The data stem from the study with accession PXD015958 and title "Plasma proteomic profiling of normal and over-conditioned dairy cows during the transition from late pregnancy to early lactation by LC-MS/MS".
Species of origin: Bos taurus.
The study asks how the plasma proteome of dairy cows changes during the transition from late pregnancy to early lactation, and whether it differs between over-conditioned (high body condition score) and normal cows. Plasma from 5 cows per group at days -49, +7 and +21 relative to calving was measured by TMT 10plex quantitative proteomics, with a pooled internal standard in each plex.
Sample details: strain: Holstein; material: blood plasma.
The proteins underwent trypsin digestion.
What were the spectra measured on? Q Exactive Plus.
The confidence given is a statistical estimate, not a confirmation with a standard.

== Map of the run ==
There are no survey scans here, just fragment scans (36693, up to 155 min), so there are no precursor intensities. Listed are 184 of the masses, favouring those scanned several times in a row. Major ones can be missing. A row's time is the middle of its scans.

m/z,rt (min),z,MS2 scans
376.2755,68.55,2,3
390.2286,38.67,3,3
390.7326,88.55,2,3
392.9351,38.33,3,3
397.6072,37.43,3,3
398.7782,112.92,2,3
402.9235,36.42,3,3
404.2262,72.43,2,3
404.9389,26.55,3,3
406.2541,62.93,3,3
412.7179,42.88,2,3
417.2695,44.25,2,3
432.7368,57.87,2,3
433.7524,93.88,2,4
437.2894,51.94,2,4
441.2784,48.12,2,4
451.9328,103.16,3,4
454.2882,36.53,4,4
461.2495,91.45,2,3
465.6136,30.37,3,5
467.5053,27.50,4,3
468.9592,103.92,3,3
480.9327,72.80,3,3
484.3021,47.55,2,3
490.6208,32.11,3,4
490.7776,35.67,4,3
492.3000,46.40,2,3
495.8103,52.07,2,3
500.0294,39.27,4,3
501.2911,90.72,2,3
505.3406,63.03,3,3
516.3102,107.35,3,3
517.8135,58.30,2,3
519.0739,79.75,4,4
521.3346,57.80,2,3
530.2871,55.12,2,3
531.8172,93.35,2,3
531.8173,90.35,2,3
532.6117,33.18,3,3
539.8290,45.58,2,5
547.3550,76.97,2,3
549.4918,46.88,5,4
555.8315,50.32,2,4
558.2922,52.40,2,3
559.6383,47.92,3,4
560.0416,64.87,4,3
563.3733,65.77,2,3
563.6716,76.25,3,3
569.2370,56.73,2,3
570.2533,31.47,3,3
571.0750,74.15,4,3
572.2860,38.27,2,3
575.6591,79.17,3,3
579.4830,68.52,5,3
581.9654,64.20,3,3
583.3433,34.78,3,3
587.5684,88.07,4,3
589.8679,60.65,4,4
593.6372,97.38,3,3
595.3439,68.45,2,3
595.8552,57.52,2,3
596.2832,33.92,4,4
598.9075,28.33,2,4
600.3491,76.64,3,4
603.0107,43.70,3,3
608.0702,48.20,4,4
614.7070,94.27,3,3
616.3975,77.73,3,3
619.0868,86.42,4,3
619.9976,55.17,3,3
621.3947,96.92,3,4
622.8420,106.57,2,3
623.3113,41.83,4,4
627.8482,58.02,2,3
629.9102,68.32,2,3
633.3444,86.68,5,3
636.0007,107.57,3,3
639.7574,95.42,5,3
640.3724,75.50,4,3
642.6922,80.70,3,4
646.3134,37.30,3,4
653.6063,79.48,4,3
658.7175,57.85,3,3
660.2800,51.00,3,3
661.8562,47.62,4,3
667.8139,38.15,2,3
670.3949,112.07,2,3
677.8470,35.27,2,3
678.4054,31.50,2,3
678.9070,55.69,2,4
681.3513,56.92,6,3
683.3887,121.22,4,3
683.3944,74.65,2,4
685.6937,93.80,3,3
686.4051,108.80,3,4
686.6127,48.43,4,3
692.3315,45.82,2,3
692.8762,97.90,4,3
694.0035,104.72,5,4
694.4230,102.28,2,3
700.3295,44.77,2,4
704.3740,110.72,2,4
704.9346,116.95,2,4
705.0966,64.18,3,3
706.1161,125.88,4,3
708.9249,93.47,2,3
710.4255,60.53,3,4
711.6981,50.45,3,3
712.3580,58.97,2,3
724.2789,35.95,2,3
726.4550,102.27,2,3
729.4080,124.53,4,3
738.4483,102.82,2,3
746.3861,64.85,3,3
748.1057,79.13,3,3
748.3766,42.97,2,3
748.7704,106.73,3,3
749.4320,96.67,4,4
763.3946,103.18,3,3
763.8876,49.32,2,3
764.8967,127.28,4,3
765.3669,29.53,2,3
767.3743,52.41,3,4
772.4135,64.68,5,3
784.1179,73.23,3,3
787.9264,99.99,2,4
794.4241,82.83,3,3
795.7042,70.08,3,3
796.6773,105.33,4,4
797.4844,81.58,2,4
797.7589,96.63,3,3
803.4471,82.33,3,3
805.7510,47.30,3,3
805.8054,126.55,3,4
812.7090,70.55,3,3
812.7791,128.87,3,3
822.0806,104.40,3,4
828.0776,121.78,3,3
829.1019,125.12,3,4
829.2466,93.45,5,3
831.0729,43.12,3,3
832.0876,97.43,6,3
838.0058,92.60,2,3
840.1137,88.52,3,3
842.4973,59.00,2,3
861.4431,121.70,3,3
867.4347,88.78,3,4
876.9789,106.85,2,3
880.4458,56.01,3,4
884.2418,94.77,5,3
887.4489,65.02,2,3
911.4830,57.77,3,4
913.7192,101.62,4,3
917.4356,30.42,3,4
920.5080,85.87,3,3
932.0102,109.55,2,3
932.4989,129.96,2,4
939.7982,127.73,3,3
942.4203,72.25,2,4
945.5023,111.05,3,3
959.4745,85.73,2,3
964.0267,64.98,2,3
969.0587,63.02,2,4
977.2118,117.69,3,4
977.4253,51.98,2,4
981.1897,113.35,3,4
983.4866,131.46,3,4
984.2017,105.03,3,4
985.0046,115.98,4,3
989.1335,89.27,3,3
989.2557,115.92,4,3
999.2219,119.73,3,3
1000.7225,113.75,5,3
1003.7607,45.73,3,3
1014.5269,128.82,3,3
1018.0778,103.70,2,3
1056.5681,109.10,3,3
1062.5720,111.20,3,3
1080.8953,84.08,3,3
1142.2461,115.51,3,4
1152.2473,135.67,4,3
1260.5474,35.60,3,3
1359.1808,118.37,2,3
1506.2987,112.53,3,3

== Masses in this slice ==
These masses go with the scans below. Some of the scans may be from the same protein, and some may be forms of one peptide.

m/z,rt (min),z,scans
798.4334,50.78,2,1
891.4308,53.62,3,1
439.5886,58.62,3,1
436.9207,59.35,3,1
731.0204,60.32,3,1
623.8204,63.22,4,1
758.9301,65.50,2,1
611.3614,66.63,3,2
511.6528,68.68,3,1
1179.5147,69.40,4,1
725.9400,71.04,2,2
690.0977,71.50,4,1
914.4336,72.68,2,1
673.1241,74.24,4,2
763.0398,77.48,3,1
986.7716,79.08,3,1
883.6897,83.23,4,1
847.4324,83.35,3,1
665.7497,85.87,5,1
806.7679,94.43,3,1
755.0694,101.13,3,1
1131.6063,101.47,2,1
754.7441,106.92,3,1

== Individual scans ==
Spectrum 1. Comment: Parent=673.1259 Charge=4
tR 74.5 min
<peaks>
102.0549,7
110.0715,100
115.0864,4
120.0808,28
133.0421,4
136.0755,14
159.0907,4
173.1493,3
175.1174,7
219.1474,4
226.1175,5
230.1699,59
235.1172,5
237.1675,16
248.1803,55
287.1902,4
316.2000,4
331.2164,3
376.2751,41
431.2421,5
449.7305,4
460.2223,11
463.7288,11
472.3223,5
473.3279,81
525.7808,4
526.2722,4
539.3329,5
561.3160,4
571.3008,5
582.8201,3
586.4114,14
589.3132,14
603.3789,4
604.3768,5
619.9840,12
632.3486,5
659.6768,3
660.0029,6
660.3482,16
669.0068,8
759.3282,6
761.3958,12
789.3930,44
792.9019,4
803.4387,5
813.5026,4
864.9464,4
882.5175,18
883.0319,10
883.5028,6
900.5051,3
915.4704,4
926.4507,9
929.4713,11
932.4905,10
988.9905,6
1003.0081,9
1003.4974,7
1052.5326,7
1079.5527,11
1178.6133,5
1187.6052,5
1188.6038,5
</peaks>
Peptide candidates:
- [TMT6plex]-GNK[TMT6plex]NVVC[Carbamidomethyl]RNGEW[Oxidation]SQLPK[TMT6plex] - 35%
Protein: Complement factor H (CFH, Q28085), if the peptide is right
Fragment assignments: 102.0549: E immonium | 133.0421: C(cam) immonium | 159.0907: W immonium | 230.1699: intact tag | 237.1675: y2²⁺ | 287.1902: b1 | 376.2751: y1 | 473.3279: y2 | 586.4114: y3 | 1052.5326: b14²⁺

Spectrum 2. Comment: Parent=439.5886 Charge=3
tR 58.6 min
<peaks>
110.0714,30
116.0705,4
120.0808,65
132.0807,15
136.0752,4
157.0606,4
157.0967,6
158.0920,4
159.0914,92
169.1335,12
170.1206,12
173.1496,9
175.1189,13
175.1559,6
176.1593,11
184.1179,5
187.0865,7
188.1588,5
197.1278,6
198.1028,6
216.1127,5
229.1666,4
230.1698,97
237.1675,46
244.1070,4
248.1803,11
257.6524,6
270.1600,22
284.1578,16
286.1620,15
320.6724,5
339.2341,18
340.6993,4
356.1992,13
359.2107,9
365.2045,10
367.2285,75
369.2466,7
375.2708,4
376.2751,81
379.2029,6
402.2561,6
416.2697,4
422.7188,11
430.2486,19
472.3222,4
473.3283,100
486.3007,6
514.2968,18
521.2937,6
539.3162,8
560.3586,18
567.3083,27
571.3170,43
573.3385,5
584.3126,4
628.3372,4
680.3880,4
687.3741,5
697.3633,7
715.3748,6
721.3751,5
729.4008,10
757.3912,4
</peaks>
Peptide candidates:
- [TMT6plex]-HFGWSPK[TMT6plex] - 95%
Protein: Complement factor H (CFH, Q28085)
Fragment assignments: 110.0714: H immonium | 120.0808: F immonium | 159.0914: W immonium | 184.1179: b1²⁺ | 216.1127: int GW-CO | 230.1698: intact tag | 237.1675: y2²⁺ | 244.1070: int GW | 257.6524: b2²⁺ | 286.1620: b3²⁺ | 339.2341: a1 | 367.2285: b1 | 376.2751: y1 | 379.2029: b4²⁺ | 422.7188: b5²⁺ | 473.3283: y2 | 486.3007: a2 | 514.2968: b2 | 560.3586: y3 | 571.3170: b3 | 729.4008: a4 | 757.3912: b4

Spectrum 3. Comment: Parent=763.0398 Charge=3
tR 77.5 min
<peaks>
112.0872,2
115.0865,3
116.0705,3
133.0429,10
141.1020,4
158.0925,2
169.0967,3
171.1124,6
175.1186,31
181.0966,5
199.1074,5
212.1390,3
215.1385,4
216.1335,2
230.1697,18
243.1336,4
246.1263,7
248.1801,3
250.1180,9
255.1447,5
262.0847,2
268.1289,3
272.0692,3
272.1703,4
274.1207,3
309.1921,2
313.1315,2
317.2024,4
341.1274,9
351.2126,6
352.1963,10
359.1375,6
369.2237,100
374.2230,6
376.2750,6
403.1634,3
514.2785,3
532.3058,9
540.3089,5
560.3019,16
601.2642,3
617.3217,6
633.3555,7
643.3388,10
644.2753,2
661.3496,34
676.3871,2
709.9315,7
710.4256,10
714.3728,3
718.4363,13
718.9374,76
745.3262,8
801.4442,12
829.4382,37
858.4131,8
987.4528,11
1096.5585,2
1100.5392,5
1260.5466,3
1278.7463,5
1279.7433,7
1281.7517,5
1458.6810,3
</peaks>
Peptide candidates:
- [TMT6plex]-SGWTPAPTC[Carbamidomethyl]IEITC[Carbamidomethyl]DPPR - 99%
Protein: Complement factor H (CFH, Q28085)
Fragment assignments: 112.0872: R-NH3 immonium | 133.0429: C(cam) immonium | 141.1020: int PA-CO | 158.0925: y1-NH3 | 169.0967: int PA | 171.1124: int TP-CO | 175.1186: y1 | 181.0966: int TP-H2O | 199.1074: int TP | 215.1385: int IT | 230.1697: intact tag | 243.1336: int IE | 246.1263: int C[Carbamidomethyl]I-CO | 255.1447: y2-NH3 | 262.0847: int TC[Carbamidomethyl] | 272.1703: y2 | 274.1207: int C[Carbamidomethyl]I | 317.2024: b1 | 341.1274: int PTC[Carbamidomethyl]-H2O | 351.2126: y3-H2O | 352.1963: y3-NH3 | 359.1375: int PTC[Carbamidomethyl] | 369.2237: y3 | 374.2230: b2 | 403.1634: int C[Carbamidomethyl]IE | 532.3058: a3 | 560.3019: b3 | 601.2642: int PTC[Carbamidomethyl]IE | 633.3555: a4 | 643.3388: b4-H2O | 644.2753: y5 | 661.3496: b4 | 745.3262: y6 | 801.4442: a6 | 829.4382: b6 | 858.4131: y7 | 987.4528: y8 | 1100.5392: y9 | 1458.6810: y12

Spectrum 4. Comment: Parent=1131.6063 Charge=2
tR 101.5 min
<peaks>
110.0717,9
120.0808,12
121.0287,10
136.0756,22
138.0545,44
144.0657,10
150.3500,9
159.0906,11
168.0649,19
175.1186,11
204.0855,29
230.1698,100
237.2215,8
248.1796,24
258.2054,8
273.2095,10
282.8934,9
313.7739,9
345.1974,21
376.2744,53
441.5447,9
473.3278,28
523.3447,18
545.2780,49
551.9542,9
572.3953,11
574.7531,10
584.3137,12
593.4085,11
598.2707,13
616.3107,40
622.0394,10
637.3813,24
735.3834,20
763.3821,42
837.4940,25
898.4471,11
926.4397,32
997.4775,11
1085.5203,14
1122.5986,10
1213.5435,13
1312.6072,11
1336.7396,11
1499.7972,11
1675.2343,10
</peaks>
Peptide candidates:
- [TMT6plex]-DAEAFYASEVLSINFK[TMT6plex] - 99%
Protein: Endopin 2C (Q32T06)
Fragment assignments: 120.0808: F immonium | 136.0756: Y immonium | 230.1698: intact tag | 345.1974: b1 | 376.2744: y1 | 523.3447: y2 | 545.2780: b3 | 616.3107: b4 | 637.3813: y3 | 735.3834: a5 | 763.3821: b5 | 837.4940: y5 | 898.4471: a6 | 926.4397: b6 | 997.4775: b7 | 1122.5986: precursor-H2O²⁺ | 1213.5435: b9 | 1312.6072: b10 | 1336.7396: y10 | 1499.7972: y11

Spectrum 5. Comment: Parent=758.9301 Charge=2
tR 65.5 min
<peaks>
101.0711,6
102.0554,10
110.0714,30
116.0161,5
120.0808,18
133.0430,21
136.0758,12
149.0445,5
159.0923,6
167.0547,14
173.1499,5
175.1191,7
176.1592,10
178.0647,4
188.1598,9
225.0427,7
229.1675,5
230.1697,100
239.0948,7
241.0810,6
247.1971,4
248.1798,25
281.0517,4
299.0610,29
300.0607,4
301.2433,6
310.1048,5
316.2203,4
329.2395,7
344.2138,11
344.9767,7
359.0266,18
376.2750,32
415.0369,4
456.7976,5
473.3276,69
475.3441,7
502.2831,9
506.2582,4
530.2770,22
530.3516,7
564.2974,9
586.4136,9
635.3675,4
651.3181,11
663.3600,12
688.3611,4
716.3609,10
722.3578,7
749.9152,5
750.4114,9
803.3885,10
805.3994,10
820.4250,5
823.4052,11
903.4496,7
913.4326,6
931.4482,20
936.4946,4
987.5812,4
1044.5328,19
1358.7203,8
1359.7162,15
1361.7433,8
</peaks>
Peptide candidates:
- [TMT6plex]-NGEWSQLPK[TMT6plex] - 99%
Protein: Complement factor H (CFH, Q28085)
Fragment assignments: 101.0711: Q immonium | 102.0554: E immonium | 159.0923: W immonium | 230.1697: intact tag | 316.2203: a1 | 344.2138: b1 | 376.2750: y1 | 473.3276: y2 | 502.2831: a3 | 530.2770: b3 | 586.4136: y3 | 688.3611: a4 | 716.3609: b4 | 750.4114: precursor-NH3²⁺ | 803.3885: b5 | 903.4496: a6 | 913.4326: b6-H2O | 931.4482: b6 | 987.5812: y6 | 1044.5328: b7

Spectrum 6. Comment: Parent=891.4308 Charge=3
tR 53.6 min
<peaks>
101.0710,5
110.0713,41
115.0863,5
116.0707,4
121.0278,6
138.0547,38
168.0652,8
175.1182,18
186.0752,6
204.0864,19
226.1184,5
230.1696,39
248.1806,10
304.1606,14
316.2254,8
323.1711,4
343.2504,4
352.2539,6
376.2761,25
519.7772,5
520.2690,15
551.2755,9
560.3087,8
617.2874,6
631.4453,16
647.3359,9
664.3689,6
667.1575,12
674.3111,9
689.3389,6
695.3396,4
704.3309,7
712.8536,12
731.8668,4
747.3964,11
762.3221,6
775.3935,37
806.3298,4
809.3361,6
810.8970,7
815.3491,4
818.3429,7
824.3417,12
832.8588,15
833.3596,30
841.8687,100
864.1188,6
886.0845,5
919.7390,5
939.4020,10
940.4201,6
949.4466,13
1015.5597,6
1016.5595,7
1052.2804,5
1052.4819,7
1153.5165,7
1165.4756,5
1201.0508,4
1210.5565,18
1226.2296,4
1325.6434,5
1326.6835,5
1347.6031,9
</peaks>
Peptide candidates:
- [TMT6plex]-IGC[Carbamidomethyl]SQPPQIDHGTISSSSSAEER - 99%
Protein: Complement factor H (CFH, Q28085)
Fragment assignments: 101.0710: Q immonium | 110.0713: H immonium | 175.1182: y1 | 230.1696: intact tag | 304.1606: y2 | 323.1711: int QPP | 343.2504: b1 | 560.3087: b3 | 647.3359: b4 | 674.3111: y13²⁺ | 731.8668: b11²⁺ | 747.3964: a5 | 775.3935: b5 | 810.8970: b13²⁺ | 939.4020: y9 | 949.4466: y18²⁺ | 1052.4819: y10 | 1153.5165: y11 | 1210.5565: y12 | 1347.6031: y13

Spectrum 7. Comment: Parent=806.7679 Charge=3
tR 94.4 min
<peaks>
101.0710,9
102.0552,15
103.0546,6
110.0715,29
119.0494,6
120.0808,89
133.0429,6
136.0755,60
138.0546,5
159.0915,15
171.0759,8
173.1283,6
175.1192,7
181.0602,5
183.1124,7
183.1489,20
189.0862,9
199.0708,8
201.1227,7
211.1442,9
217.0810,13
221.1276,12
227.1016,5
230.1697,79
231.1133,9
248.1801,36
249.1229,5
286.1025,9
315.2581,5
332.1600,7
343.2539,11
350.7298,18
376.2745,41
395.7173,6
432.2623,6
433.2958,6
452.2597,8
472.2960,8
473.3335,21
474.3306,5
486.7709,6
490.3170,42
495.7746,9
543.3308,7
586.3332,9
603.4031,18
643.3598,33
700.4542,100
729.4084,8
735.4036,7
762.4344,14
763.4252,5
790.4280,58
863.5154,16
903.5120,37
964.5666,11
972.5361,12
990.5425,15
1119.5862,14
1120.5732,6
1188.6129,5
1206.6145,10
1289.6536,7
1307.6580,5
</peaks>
Peptide candidates:
- [TMT6plex]-IENGFLSESTFTYPLNK[TMT6plex] - 99%
Protein: Complement factor H (CFH, Q28085)
Fragment assignments: 102.0552: E immonium | 120.0808: F immonium | 136.0755: Y immonium | 171.0759: int ST-H2O | 173.1283: int LS-CO | 183.1124: int LS-H2O | 183.1489: int PL-CO | 189.0862: int ST | 199.0708: int SE-H2O | 201.1227: int LS | 211.1442: int PL | 217.0810: int SE | 221.1276: int TF-CO | 230.1697: intact tag | 231.1133: int TF-H2O | 249.1229: int TF | 315.2581: a1 | 343.2539: b1 | 350.7298: y4²⁺ | 376.2745: y1 | 432.2623: y5²⁺ | 472.2960: b2 | 490.3170: y2 | 586.3332: b3 | 603.4031: y3 | 643.3598: b4 | 700.4542: y4 | 762.4344: a5 | 790.4280: b5 | 863.5154: y5 | 903.5120: b6 | 964.5666: y6 | 972.5361: b7-H2O | 990.5425: b7 | 1119.5862: b8 | 1188.6129: b9-H2O | 1206.6145: b9 | 1289.6536: b10-H2O | 1307.6580: b10

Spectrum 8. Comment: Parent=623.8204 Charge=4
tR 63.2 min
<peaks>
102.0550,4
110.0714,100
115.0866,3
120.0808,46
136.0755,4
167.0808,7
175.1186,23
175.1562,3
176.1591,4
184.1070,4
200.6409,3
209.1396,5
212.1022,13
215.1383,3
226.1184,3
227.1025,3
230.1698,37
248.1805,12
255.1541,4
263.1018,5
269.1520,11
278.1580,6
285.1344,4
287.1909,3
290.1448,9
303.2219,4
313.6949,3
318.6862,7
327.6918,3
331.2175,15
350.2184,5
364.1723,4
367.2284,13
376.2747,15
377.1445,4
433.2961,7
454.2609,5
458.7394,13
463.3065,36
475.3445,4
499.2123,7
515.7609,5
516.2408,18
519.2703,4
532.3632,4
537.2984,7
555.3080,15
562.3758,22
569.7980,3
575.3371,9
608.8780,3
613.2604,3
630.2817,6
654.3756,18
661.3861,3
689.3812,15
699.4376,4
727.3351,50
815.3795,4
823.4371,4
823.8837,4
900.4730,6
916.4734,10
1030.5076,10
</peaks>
Peptide candidates:
- [TMT6plex]-TPFNPNHTYESEFHVSK[TMT6plex] - 99%
Protein: Endopin 2C (Q32T06)
Fragment assignments: 102.0550: E immonium | 110.0714: H immonium | 120.0808: F immonium | 136.0755: Y immonium | 184.1070: int NP-CO | 212.1022: int NP | 230.1698: intact tag | 285.1344: int FH | 303.2219: a1 | 331.2175: b1 | 350.2184: y4²⁺ | 376.2747: y1 | 463.3065: y2 | 519.2703: b7²⁺ | 562.3758: y3 | 569.7980: b8²⁺ | 575.3371: b3 | 661.3861: a4 | 689.3812: b4 | 699.4376: y4 | 815.3795: b12-NH3²⁺ | 823.8837: b12²⁺ | 900.4730: b6
Probably mixed in: [TMT6plex]-HSTVFDNLPNPEDR [z=3] - 175.1186: y1 | 290.1448: y2 | 454.2609: b2 | 516.2408: y4 | 555.3080: b3 | 630.2817: y5 | 654.3756: b4 | 727.3351: y6 | 916.4734: b6 | 1030.5076: b7

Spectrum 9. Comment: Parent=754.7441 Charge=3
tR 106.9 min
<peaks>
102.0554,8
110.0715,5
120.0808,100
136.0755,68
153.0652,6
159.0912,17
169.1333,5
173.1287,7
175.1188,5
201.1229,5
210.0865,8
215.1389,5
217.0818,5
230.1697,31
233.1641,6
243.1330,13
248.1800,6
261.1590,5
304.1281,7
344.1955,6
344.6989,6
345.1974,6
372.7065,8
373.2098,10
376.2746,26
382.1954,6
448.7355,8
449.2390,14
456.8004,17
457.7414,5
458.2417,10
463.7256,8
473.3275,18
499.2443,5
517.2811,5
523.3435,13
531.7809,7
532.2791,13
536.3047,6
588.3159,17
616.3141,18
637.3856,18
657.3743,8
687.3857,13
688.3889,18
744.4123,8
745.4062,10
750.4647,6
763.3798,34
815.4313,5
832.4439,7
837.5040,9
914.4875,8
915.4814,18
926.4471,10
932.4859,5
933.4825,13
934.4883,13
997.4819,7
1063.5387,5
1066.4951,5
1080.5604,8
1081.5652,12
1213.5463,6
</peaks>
Same neutral mass as scan 4, at another charge, but 5 min later. Recurring here: that scan's b5, b6, b7, b9, y1, y2, y3 and y5.
Peptide candidates:
- [TMT6plex]-DAEAFYASEVLSINFK[TMT6plex] - 90%
Protein: Endopin 2C (Q32T06)
Fragment assignments: 102.0554: E immonium | 120.0808: F immonium | 136.0755: Y immonium | 173.1287: int LS-CO | 201.1229: int LS | 217.0818: int SE | 230.1697: intact tag | 345.1974: b1 | 376.2746: y1 | 517.2811: a3 | 523.3435: y2 | 588.3159: a4 | 616.3141: b4 | 637.3856: y3 | 750.4647: y4 | 763.3798: b5 | 815.4313: y12-NH3²⁺ | 837.5040: y5 | 915.4814: y14-NH3²⁺ | 926.4471: b6 | 997.4819: b7 | 1066.4951: b8-H2O | 1213.5463: b9

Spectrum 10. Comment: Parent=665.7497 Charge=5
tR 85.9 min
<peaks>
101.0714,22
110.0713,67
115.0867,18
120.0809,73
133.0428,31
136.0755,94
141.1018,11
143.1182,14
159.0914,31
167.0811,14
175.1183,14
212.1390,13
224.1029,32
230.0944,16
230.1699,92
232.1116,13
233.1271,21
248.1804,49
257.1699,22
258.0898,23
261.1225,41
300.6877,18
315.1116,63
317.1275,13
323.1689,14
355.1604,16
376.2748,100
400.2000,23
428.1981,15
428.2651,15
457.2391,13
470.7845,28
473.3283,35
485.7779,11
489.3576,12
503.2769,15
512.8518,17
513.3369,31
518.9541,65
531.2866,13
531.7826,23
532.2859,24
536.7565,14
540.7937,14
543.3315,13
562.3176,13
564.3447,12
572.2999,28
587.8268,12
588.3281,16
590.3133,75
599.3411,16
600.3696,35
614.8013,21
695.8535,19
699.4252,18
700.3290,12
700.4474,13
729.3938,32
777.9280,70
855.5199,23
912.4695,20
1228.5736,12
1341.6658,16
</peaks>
Peptide candidates:
- [TMT6plex]-WSSPPQC[Carbamidomethyl]VGLPC[Carbamidomethyl]GLPPYVQN[Deamidated]GVVSHK[TMT6plex] selected as M+2 - 90%
Protein: Complement factor H (CFH, Q28085)
Fragment assignments: 101.0714: Q immonium | 110.0713: H immonium | 133.0428: C(cam) immonium | 136.0755: Y immonium | 159.0914: W immonium | 230.0944: int PC[Carbamidomethyl]-CO | 230.1699: intact tag | 233.1271: int PY-CO | 257.1699: y2²⁺ | 258.0898: int PC[Carbamidomethyl] | 261.1225: int PY | 300.6877: y3²⁺ | 315.1116: int PC[Carbamidomethyl]G | 317.1275: int C[Carbamidomethyl]VG | 323.1689: int PPQ | 376.2748: y1 | 428.1981: int GLPC[Carbamidomethyl] | 428.2651: y6²⁺ | 485.7779: y7²⁺ | 503.2769: b2 | 513.3369: y2 | 518.9541: y12³⁺ | 540.7937: y8-H2O²⁺ | 562.3176: a3 | 572.2999: b3-H2O | 590.3133: b3 | 599.3411: y9²⁺ | 600.3696: y3 | 699.4252: y4 | 700.3290: int PPYVQN[Deamidated] | 729.3938: y11²⁺ | 777.9280: y12²⁺ | 855.5199: y6 | 912.4695: b6 | 1341.6658: b10

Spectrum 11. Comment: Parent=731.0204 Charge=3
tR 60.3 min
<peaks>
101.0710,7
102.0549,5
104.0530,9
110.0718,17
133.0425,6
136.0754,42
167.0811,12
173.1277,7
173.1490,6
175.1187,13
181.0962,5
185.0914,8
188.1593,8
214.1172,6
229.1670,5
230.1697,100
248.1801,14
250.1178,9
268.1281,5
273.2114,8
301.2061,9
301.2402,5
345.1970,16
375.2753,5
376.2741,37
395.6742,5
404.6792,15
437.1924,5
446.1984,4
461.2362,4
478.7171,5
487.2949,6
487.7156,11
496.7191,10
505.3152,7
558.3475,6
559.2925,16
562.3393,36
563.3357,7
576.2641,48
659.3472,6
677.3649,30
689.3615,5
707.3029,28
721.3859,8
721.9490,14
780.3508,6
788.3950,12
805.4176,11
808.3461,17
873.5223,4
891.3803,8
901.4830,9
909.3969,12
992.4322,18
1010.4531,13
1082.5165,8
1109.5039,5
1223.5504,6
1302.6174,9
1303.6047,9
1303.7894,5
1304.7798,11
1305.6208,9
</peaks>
Peptide candidates:
- [TMT6plex]-AC[Carbamidomethyl]DMTTTVNYQDGEK[TMT6plex] - 99%
Protein: Complement factor H (CFH, Q28085)
Fragment assignments: 101.0710: Q immonium | 102.0549: E immonium | 104.0530: M immonium | 133.0425: C(cam) immonium | 136.0754: Y immonium | 214.1172: int VN | 230.1697: intact tag | 273.2114: a1 | 301.2061: b1 | 376.2741: y1 | 461.2362: b2 | 505.3152: y2 | 562.3393: y3 | 576.2641: b3 | 659.3472: y4-H2O | 677.3649: y4 | 707.3029: b4 | 780.3508: a5 | 788.3950: y5-NH3 | 805.4176: y5 | 808.3461: b5 | 891.3803: b6-H2O | 909.3969: b6 | 992.4322: b7-H2O | 1010.4531: b7 | 1082.5165: y7 | 1109.5039: b8 | 1223.5504: b9

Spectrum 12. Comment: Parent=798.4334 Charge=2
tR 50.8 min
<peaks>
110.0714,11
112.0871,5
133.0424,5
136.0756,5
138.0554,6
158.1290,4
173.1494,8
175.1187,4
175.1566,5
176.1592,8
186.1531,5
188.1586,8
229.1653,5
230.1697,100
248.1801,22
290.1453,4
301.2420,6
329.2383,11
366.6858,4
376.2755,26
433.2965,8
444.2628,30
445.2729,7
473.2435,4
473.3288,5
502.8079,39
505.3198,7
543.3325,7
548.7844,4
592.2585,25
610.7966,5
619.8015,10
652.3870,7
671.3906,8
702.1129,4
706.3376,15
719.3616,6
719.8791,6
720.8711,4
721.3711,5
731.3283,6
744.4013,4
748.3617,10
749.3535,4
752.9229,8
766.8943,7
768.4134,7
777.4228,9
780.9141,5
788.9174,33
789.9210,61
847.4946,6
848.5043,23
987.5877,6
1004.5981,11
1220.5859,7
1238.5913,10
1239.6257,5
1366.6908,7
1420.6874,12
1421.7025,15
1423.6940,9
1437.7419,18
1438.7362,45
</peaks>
Peptide candidates:
- [TMT6plex]-SC[Carbamidomethyl]DRPVFEK[TMT6plex] - 99%
Protein: Complement factor H (CFH, Q28085)
Fragment assignments: 112.0871: R-NH3 immonium | 133.0424: C(cam) immonium | 230.1697: intact tag | 376.2755: y1 | 502.8079: y6²⁺ | 505.3198: y2 | 592.2585: b3 | 610.7966: b8²⁺ | 652.3870: y3 | 731.3283: b4-NH3 | 748.3617: b4 | 789.9210: precursor-NH3²⁺ | 848.5043: y5 | 987.5877: y6-NH3 | 1004.5981: y6 | 1220.5859: b8

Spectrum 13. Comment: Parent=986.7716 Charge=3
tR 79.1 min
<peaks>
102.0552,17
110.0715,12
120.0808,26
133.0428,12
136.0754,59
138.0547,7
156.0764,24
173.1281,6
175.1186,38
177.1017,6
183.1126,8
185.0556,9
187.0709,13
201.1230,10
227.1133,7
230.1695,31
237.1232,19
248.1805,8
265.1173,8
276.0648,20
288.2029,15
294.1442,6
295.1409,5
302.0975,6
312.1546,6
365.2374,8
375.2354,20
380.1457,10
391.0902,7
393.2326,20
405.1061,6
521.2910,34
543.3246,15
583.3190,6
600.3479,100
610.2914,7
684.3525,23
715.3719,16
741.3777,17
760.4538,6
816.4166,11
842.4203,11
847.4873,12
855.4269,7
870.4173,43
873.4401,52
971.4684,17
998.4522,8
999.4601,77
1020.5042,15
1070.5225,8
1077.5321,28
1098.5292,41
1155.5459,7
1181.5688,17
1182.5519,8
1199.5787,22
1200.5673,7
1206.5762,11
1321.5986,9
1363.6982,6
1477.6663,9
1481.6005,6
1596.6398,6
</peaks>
Peptide candidates:
- [TMT6plex]-YQYGEEVTYDC[Carbamidomethyl]DEGFGTDGPASIR - 99%
Protein: Complement factor H (CFH, Q28085)
Fragment assignments: 102.0552: E immonium | 120.0808: F immonium | 133.0428: C(cam) immonium | 136.0754: Y immonium | 173.1281: int VT-CO | 175.1186: y1 | 183.1126: int VT-H2O | 187.0709: int GE | 201.1230: int VT | 230.1695: intact tag | 237.1232: int TY-CO | 265.1173: int TY | 276.0648: int DC[Carbamidomethyl] | 288.2029: y2 | 302.0975: int DEG | 365.2374: a1 | 375.2354: y3 | 380.1457: int TYD | 391.0902: int DC[Carbamidomethyl]D | 393.2326: b1 | 405.1061: int C[Carbamidomethyl]DE | 521.2910: b2 | 543.3246: y5 | 583.3190: y6-NH3 | 600.3479: y6 | 684.3525: b3 | 715.3719: y7 | 741.3777: b4 | 816.4166: y8 | 842.4203: a5 | 855.4269: y9-H2O | 870.4173: b5 | 873.4401: y9 | 971.4684: a6 | 999.4601: b6 | 1020.5042: y10 | 1077.5321: y11 | 1098.5292: b7 | 1181.5688: b8-H2O | 1182.5519: b8-NH3 | 1199.5787: b8 | 1206.5762: y12 | 1321.5986: y13 | 1477.6663: b10

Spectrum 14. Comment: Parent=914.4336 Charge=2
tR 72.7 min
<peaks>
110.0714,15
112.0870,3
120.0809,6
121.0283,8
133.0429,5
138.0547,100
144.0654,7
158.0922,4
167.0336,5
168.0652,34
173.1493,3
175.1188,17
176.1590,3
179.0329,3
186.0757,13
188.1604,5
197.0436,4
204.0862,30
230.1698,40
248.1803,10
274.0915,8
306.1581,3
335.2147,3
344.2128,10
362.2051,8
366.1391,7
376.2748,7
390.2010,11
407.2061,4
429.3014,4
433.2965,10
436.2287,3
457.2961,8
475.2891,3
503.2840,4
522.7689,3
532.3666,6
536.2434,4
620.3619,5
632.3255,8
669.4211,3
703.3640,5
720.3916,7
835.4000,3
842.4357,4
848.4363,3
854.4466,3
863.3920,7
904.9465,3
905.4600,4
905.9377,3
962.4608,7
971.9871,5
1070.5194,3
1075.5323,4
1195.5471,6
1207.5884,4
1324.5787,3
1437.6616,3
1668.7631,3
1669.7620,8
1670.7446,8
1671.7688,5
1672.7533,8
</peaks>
Peptide candidates:
- [TMT6plex]-C[Carbamidomethyl]LEAC[Carbamidomethyl]VISEETMR selected as M+1 - 99%
Protein: Complement factor H (CFH, Q28085)
Fragment assignments: 112.0870: R-NH3 immonium | 133.0429: C(cam) immonium | 158.0922: y1-NH3 | 175.1188: y1 | 230.1698: intact tag | 306.1581: y2 | 362.2051: a1 | 390.2010: b1 | 407.2061: y3 | 475.2891: a2 | 503.2840: b2 | 536.2434: y4 | 632.3255: b3 | 703.3640: b4 | 835.4000: a5 | 863.3920: b5 | 962.4608: b6 | 1075.5323: b7 | 1195.5471: y10 | 1324.5787: y11 | 1437.6616: y12

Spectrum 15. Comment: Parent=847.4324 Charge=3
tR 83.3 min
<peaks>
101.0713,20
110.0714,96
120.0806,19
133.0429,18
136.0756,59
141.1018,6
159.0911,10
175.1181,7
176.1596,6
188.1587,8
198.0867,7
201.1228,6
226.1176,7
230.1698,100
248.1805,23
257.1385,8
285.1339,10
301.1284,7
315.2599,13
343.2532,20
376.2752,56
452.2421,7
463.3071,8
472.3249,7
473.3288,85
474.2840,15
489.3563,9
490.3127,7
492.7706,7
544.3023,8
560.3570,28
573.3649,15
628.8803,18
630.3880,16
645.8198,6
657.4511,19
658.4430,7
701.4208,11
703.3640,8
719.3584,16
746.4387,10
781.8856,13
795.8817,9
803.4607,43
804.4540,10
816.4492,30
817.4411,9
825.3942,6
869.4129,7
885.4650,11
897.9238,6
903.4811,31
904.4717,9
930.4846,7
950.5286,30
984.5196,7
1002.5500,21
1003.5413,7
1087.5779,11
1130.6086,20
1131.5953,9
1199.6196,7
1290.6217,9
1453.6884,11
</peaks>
Compared with scan 2, the neutral mass is about 1223.53 Da heavier. Recurring here: scan 2's y1, y2 and y3. Shifted by that mass, divided by the ion's charge: scan 2's b1²⁺ to 795.8817 (b12²⁺ here), b2²⁺ to 869.4129 (b13²⁺ here), b3²⁺ to 897.9238 (b14²⁺ here).
Peptide candidates:
- [TMT6plex]-IMVGADSVQC[Carbamidomethyl]YHFGWSPK[TMT6plex] - 99%
Protein: Complement factor H (CFH, Q28085)
Fragment assignments: 101.0713: Q immonium | 110.0714: H immonium | 120.0806: F immonium | 133.0429: C(cam) immonium | 136.0756: Y immonium | 159.0911: W immonium | 230.1698: intact tag | 257.1385: int HF-CO | 285.1339: int HF | 301.1284: int YH | 315.2599: a1 | 343.2532: b1 | 376.2752: y1 | 473.3288: y2 | 544.3023: y7²⁺ | 560.3570: y3 | 573.3649: b3 | 630.3880: b4 | 701.4208: b5 | 746.4387: y4 | 795.8817: b12²⁺ | 803.4607: y5 | 816.4492: b6 | 869.4129: b13²⁺ | 885.4650: b7-H2O | 897.9238: b14²⁺ | 903.4811: b7 | 950.5286: y6 | 1002.5500: b8 | 1087.5779: y7 | 1130.6086: b9 | 1290.6217: b10 | 1453.6884: b11

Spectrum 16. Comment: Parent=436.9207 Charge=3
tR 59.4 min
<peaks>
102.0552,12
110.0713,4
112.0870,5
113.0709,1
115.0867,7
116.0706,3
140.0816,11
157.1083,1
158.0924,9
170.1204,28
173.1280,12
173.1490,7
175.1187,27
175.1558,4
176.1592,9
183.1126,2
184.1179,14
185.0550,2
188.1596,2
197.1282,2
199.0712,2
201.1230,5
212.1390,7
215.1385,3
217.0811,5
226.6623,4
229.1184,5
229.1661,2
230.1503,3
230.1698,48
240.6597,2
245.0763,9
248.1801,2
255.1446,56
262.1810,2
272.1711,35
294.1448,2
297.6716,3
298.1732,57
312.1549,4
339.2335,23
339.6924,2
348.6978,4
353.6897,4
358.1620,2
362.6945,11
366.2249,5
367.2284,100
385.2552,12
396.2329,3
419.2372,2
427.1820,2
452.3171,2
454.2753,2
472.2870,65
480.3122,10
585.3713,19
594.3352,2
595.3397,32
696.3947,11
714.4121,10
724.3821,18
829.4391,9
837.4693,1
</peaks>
Peptide candidates:
- [TMT6plex]-HIDELSLPR - 99%
Protein: Endopin 2C (Q32T06)
Fragment assignments: 102.0552: E immonium | 110.0713: H immonium | 112.0870: R-NH3 immonium | 157.1083: y1-H2O | 158.0924: y1-NH3 | 173.1280: int LS-CO | 175.1187: y1 | 183.1126: int LS-H2O | 184.1179: b1²⁺ | 201.1230: int LS | 217.0811: int DE-CO | 229.1184: int ID | 230.1698: intact tag | 240.6597: b2²⁺ | 245.0763: int DE | 255.1446: y2-NH3 | 272.1711: y2 | 298.1732: b3²⁺ | 339.2335: a1 | 353.6897: b4-H2O²⁺ | 358.1620: int IDE | 362.6945: b4²⁺ | 367.2284: b1 | 385.2552: y3 | 419.2372: b5²⁺ | 452.3171: a2 | 454.2753: y4-H2O | 472.2870: y4 | 480.3122: b2 | 585.3713: y5 | 595.3397: b3 | 714.4121: y6 | 724.3821: b4 | 829.4391: y7 | 837.4693: b5

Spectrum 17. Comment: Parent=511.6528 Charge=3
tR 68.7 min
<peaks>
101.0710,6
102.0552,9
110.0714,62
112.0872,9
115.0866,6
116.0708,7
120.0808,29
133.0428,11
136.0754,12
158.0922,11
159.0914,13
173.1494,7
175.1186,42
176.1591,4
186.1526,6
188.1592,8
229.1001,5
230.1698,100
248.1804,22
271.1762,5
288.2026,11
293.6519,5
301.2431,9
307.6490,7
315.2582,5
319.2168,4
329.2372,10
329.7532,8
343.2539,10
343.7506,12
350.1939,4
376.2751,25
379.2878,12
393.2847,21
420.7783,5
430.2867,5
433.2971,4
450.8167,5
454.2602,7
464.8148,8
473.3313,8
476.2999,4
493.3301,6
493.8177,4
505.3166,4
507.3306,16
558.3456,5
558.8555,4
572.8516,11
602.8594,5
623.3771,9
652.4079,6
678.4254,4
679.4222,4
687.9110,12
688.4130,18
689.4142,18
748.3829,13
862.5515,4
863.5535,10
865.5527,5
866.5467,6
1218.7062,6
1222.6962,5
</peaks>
Peptide candidates:
- [TMT6plex]-VK[TMT6plex]VPMMTLR - 99%
Protein: Endopin 2C (Q32T06)
Fragment assignments: 112.0872: R-NH3 immonium | 158.0922: y1-NH3 | 175.1186: y1 | 230.1698: intact tag | 271.1762: y2-NH3 | 288.2026: y2 | 301.2431: a1 | 329.2372: b1 | 343.7506: b2²⁺ | 393.2847: b3²⁺ | 433.2971: b4-NH3²⁺ | 507.3306: b5²⁺ | 572.8516: b6²⁺ | 602.8594: y8²⁺ | 623.3771: b7²⁺ | 748.3829: y6

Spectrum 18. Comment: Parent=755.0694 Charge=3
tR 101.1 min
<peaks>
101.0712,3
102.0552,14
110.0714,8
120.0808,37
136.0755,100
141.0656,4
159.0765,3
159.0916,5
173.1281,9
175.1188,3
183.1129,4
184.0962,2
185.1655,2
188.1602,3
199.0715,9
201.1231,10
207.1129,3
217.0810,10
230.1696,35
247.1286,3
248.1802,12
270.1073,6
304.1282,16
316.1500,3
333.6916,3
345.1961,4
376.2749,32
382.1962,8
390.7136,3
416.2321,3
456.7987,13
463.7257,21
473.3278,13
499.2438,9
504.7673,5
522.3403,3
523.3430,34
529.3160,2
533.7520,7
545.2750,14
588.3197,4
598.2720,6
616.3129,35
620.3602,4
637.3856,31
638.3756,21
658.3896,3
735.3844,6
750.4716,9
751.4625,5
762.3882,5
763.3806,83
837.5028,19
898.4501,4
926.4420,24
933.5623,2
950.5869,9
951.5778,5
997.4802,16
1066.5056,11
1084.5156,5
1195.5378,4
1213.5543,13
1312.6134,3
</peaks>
Peptide candidates:
- [TMT6plex]-DAEAFYASEVLSINFK[TMT6plex] selected as M+1 - 80%
Protein: Endopin 2C (Q32T06), if the peptide is right
Fragment assignments: 102.0552: E immonium | 120.0808: F immonium | 136.0755: Y immonium | 141.0656: int AS-H2O | 159.0765: int AS | 173.1281: int LS-CO | 183.1129: int LS-H2O | 199.0715: int SE-H2O | 201.1231: int LS | 217.0810: int SE | 230.1696: intact tag | 316.1500: int SEV | 345.1961: b1 | 376.2749: y1 | 416.2321: b2 | 523.3430: y2 | 545.2750: b3 | 588.3197: a4 | 616.3129: b4 | 620.3602: y3-NH3 | 637.3856: y3 | 735.3844: a5 | 750.4716: y4 | 763.3806: b5 | 837.5028: y5 | 898.4501: a6 | 926.4420: b6 | 933.5623: y6-NH3 | 950.5869: y6 | 997.4802: b7 | 1066.5056: b8-H2O | 1084.5156: b8 | 1195.5378: b9-H2O | 1213.5543: b9 | 1312.6134: b10

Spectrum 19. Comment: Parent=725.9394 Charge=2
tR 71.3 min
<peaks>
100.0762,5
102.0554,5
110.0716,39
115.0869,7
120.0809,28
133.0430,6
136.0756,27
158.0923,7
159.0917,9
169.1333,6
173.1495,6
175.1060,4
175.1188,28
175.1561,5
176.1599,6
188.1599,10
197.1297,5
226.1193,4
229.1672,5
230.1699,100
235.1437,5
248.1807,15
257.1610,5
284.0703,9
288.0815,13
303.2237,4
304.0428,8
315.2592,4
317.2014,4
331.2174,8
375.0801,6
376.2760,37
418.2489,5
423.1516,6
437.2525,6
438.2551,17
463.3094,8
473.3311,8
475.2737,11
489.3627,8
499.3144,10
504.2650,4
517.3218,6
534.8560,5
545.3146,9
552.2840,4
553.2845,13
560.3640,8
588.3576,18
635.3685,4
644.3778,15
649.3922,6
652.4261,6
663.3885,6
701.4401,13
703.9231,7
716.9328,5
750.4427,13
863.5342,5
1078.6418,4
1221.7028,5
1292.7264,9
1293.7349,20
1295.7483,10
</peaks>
Peptide candidates:
- [TMT6plex]-TSGLITC[Carbamidomethyl]LK[TMT6plex] - 99%
Protein: Complement factor H (CFH, Q28085)
Fragment assignments: 133.0430: C(cam) immonium | 230.1699: intact tag | 303.2237: a1 | 331.2174: b1 | 376.2760: y1 | 418.2489: b2 | 475.2737: b3 | 489.3627: y2 | 517.3218: y7²⁺ | 560.3640: a4 | 588.3576: b4 | 649.3922: y3 | 701.4401: b5 | 716.9328: precursor-H2O²⁺ | 750.4427: y4 | 863.5342: y5

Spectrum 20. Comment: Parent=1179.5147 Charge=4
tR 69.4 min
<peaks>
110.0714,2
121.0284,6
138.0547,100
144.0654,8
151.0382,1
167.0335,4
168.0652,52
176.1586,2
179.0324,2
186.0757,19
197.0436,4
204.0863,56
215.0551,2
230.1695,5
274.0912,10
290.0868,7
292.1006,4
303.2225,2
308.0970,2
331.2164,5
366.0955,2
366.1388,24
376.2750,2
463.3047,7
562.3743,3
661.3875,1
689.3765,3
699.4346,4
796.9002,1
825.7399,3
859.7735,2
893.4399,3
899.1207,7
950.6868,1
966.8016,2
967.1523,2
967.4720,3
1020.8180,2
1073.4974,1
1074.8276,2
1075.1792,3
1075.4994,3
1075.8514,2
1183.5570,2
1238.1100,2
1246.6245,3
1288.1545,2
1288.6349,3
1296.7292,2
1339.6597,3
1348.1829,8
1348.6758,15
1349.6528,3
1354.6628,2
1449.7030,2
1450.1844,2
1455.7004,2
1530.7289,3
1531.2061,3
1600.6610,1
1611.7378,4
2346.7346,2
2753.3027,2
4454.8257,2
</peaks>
Peptide candidates:
- [TMT6plex]-TPFNPN[Glycan:HexNAc4Hex5NeuAc1NeuGc1]HTYESEFHVSK[TMT6plex] selected as M+2 - 90%
Protein: Endopin 2C (Q32T06)
Fragment assignments: 110.0714: H immonium | 138.0547: ox HexNAc fragment | 144.0654: ox HexNAc fragment | 168.0652: ox HexNAc-2H2O | 186.0757: ox HexNAc-H2O | 204.0863: ox HexNAc | 230.1695: intact tag | 274.0912: ox NeuAc-H2O | 290.0868: ox NeuGc-H2O | 292.1006: ox NeuAc | 303.2225: a1 | 308.0970: ox NeuGc | 331.2164: b1 | 366.1388: ox HexHexNAc | 376.2750: y1 | 463.3047: y2 | 562.3743: y3 | 661.3875: a4 | 689.3765: b4 | 699.4346: y4 | 796.9002: y11²⁺ | 893.4399: y13-H2O²⁺ | 899.1207: Y1³⁺ | 966.8016: Y2³⁺ | 1020.8180: Y3³⁺ | 1074.8276: Y4³⁺ | 1246.6245: Y0²⁺ | 1348.1829: Y1²⁺ | 1348.6758: Y1²⁺ iso1 | 1354.6628: y9 | 1449.7030: Y2²⁺ | 1530.7289: Y3²⁺ | 1611.7378: Y4²⁺

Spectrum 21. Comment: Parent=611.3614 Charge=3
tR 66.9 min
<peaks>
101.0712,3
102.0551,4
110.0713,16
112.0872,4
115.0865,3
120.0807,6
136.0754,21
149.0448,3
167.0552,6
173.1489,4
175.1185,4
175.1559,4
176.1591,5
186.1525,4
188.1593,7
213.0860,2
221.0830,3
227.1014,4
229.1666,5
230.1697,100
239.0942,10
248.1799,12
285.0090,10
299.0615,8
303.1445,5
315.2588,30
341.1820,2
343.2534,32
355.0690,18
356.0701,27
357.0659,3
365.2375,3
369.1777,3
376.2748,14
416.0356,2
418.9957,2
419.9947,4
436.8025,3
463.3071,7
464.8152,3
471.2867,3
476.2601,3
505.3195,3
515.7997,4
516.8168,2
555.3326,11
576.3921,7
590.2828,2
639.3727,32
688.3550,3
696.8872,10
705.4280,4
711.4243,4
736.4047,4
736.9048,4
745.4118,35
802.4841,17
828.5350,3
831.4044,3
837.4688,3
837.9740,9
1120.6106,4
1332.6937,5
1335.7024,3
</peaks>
Peptide candidates:
- [TMT6plex]-IPN[Deamidated]GVYRPELSK[TMT6plex] - 99%
Protein: Complement factor H (CFH, Q28085)
Fragment assignments: 102.0551: E immonium | 112.0872: R-NH3 immonium | 136.0754: Y immonium | 213.0860: int PN[Deamidated] | 227.1014: int PE | 230.1697: intact tag | 315.2588: a1 | 343.2534: b1 | 369.1777: int PN[Deamidated]GV | 376.2748: y1 | 463.3071: y2 | 471.2867: y6-NH3²⁺ | 476.2601: int GVYR | 515.7997: b7²⁺ | 555.3326: b3 | 576.3921: y3 | 639.3727: y9²⁺ | 696.8872: y10²⁺ | 705.4280: y4 | 711.4243: b5 | 736.4047: y11-H2O²⁺ | 736.9048: y11-NH3²⁺ | 745.4118: y11²⁺ | 802.4841: y5

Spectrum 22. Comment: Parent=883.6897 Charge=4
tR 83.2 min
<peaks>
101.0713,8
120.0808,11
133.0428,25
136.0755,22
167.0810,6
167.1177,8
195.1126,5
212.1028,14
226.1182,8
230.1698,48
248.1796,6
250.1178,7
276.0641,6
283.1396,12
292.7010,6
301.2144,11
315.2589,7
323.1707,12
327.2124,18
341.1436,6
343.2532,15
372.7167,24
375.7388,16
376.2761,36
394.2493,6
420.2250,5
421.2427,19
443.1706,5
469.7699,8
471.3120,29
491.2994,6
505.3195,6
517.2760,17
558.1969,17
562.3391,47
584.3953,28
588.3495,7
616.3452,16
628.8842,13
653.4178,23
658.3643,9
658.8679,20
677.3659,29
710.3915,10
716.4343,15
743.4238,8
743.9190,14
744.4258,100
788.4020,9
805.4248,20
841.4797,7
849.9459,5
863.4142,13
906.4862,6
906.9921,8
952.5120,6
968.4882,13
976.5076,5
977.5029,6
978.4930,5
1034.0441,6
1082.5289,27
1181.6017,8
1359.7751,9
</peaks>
Against scan 11, this peptide measures about 1340.69 Da heavier. Recurring here: that scan's y1, y2, y3, y4, y5 and y7.
Peptide candidates:
- [TMT6plex]-IQLC[Carbamidomethyl]PPPPQVPNAC[Carbamidomethyl]DMTTTVNYQDGEK[TMT6plex] - 99%
Protein: Complement factor H (CFH, Q28085)
Fragment assignments: 101.0713: Q immonium | 133.0428: C(cam) immonium | 136.0755: Y immonium | 167.1177: int PP-CO | 195.1126: int PP | 212.1028: int PN | 226.1182: int PQ | 230.1698: intact tag | 276.0641: int C[Carbamidomethyl]D | 283.1396: int PNA | 315.2589: a1 | 323.1707: int PPQ | 343.2532: b1 | 376.2761: y1 | 420.2250: int PPPQ | 443.1706: int PNAC[Carbamidomethyl] | 471.3120: b2 | 505.3195: y2 | 517.2760: int PPPPQ | 558.1969: int PNAC[Carbamidomethyl]D | 562.3391: y3 | 584.3953: b3 | 616.3452: int PPPPQV | 677.3659: y4 | 716.4343: a4 | 744.4258: b4 | 788.4020: y5-NH3 | 805.4248: y5 | 841.4797: b5 | 968.4882: y6 | 1082.5289: y7 | 1181.6017: y8 | 1359.7751: b10

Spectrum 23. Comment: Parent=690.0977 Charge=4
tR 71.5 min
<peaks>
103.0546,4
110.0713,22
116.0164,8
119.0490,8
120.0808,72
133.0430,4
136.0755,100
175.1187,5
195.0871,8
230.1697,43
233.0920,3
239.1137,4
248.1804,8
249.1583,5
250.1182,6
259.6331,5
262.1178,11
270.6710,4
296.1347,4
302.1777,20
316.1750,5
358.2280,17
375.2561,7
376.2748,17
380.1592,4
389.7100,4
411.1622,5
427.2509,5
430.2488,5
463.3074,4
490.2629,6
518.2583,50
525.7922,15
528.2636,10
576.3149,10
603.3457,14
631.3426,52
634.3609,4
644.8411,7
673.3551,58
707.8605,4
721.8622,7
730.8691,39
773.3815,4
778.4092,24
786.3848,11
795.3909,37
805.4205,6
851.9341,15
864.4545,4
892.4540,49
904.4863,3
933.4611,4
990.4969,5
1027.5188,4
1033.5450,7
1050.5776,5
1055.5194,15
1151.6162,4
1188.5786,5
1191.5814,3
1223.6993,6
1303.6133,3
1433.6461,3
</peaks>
Peptide candidates:
- [TMT6plex]-QC[Carbamidomethyl]IFNYLEN[Deamidated]GHTPYREEK[TMT6plex] - 99%
Protein: Complement factor H (CFH, Q28085)
Fragment assignments: 110.0713: H immonium | 120.0808: F immonium | 133.0430: C(cam) immonium | 136.0755: Y immonium | 195.0871: int GH | 230.1697: intact tag | 239.1137: int HT | 262.1178: int FN | 296.1347: int GHT | 358.2280: b1 | 376.2748: y1 | 411.1622: int N[Deamidated]GHT | 490.2629: a2 | 518.2583: b2 | 525.7922: y6²⁺ | 576.3149: y7²⁺ | 603.3457: a3 | 631.3426: b3 | 634.3609: y3 | 644.8411: y8²⁺ | 673.3551: y9²⁺ | 721.8622: y10-H2O²⁺ | 730.8691: y10²⁺ | 778.4092: b4 | 786.3848: y11-H2O²⁺ | 795.3909: y11²⁺ | 851.9341: y12²⁺ | 864.4545: a5 | 892.4540: b5 | 933.4611: y13²⁺ | 1027.5188: a6 | 1033.5450: y6-NH3 | 1050.5776: y6 | 1055.5194: b6 | 1151.6162: y7 | 1191.5814: y17-H2O²⁺

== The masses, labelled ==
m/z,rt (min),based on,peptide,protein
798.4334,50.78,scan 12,[TMT6plex]-SC[Carbamidomethyl]DRPVFEK[TMT6plex],CFH
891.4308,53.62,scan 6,[TMT6plex]-IGC[Carbamidomethyl]SQPPQIDHGTISSSSSAEER,CFH
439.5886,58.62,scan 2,[TMT6plex]-HFGWSPK[TMT6plex],CFH
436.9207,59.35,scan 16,[TMT6plex]-HIDELSLPR,Endopin 2C (Q32T06)
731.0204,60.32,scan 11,[TMT6plex]-AC[Carbamidomethyl]DMTTTVNYQDGEK[TMT6plex],CFH
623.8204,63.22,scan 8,[TMT6plex]-TPFNPNHTYESEFHVSK[TMT6plex],Endopin 2C (Q32T06)
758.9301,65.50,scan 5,[TMT6plex]-NGEWSQLPK[TMT6plex],CFH
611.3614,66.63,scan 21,[TMT6plex]-IPN[Deamidated]GVYRPELSK[TMT6plex],CFH
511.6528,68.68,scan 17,[TMT6plex]-VK[TMT6plex]VPMMTLR,Endopin 2C (Q32T06)
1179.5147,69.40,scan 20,[TMT6plex]-TPFNPN[Glycan:HexNAc4Hex5NeuAc1NeuGc1]HTYESEFHVSK[TMT6plex] selected as M+2,Endopin 2C (Q32T06)
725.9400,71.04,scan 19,[TMT6plex]-TSGLITC[Carbamidomethyl]LK[TMT6plex],CFH
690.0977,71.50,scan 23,[TMT6plex]-QC[Carbamidomethyl]IFNYLEN[Deamidated]GHTPYREEK[TMT6plex],CFH
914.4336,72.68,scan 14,[TMT6plex]-C[Carbamidomethyl]LEAC[Carbamidomethyl]VISEETMR selected as M+1,CFH
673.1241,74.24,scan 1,[TMT6plex]-GNK[TMT6plex]NVVC[Carbamidomethyl]RNGEW[Oxidation]SQLPK[TMT6plex] (only a guess),"CFH, if the peptide is right"
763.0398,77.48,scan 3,[TMT6plex]-SGWTPAPTC[Carbamidomethyl]IEITC[Carbamidomethyl]DPPR,CFH
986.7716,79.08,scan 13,[TMT6plex]-YQYGEEVTYDC[Carbamidomethyl]DEGFGTDGPASIR,CFH
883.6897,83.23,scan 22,[TMT6plex]-IQLC[Carbamidomethyl]PPPPQVPNAC[Carbamidomethyl]DMTTTVNYQDGEK[TMT6plex],CFH
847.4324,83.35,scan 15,[TMT6plex]-IMVGADSVQC[Carbamidomethyl]YHFGWSPK[TMT6plex],CFH
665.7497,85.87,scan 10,[TMT6plex]-WSSPPQC[Carbamidomethyl]VGLPC[Carbamidomethyl]GLPPYVQN[Deamidated]GVVSHK[TMT6plex] selected as M+2,CFH
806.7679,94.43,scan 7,[TMT6plex]-IENGFLSESTFTYPLNK[TMT6plex],CFH
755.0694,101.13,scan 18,[TMT6plex]-DAEAFYASEVLSINFK[TMT6plex] selected as M+1 (uncertain),"Endopin 2C (Q32T06), if the peptide is right"
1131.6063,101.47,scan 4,[TMT6plex]-DAEAFYASEVLSINFK[TMT6plex],Endopin 2C (Q32T06)
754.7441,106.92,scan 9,[TMT6plex]-DAEAFYASEVLSINFK[TMT6plex],Endopin 2C (Q32T06)

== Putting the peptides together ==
- Scans 2, 3, 5, 6, 7, 10, 11, 12, 13, 14, 15, 19, 21, 22 and 23: 15 peptides of Complement factor H (CFH, Q28085). These scans cover residues 254-283, 386-403, 453-469, 486-494, 506-514, 600-617, 808-834, 868-890, 928-953, 957-980 and 1161-1182 of its 1236 residues. Scan 1 may belong here too.
- Scans 4, 8, 9, 16, 17 and 20: 4 peptides of Endopin 2C (Q32T06). These scans cover residues 150-165, 213-229, 233-241 and 300-308 of its 414 residues. Scan 18 may belong here too.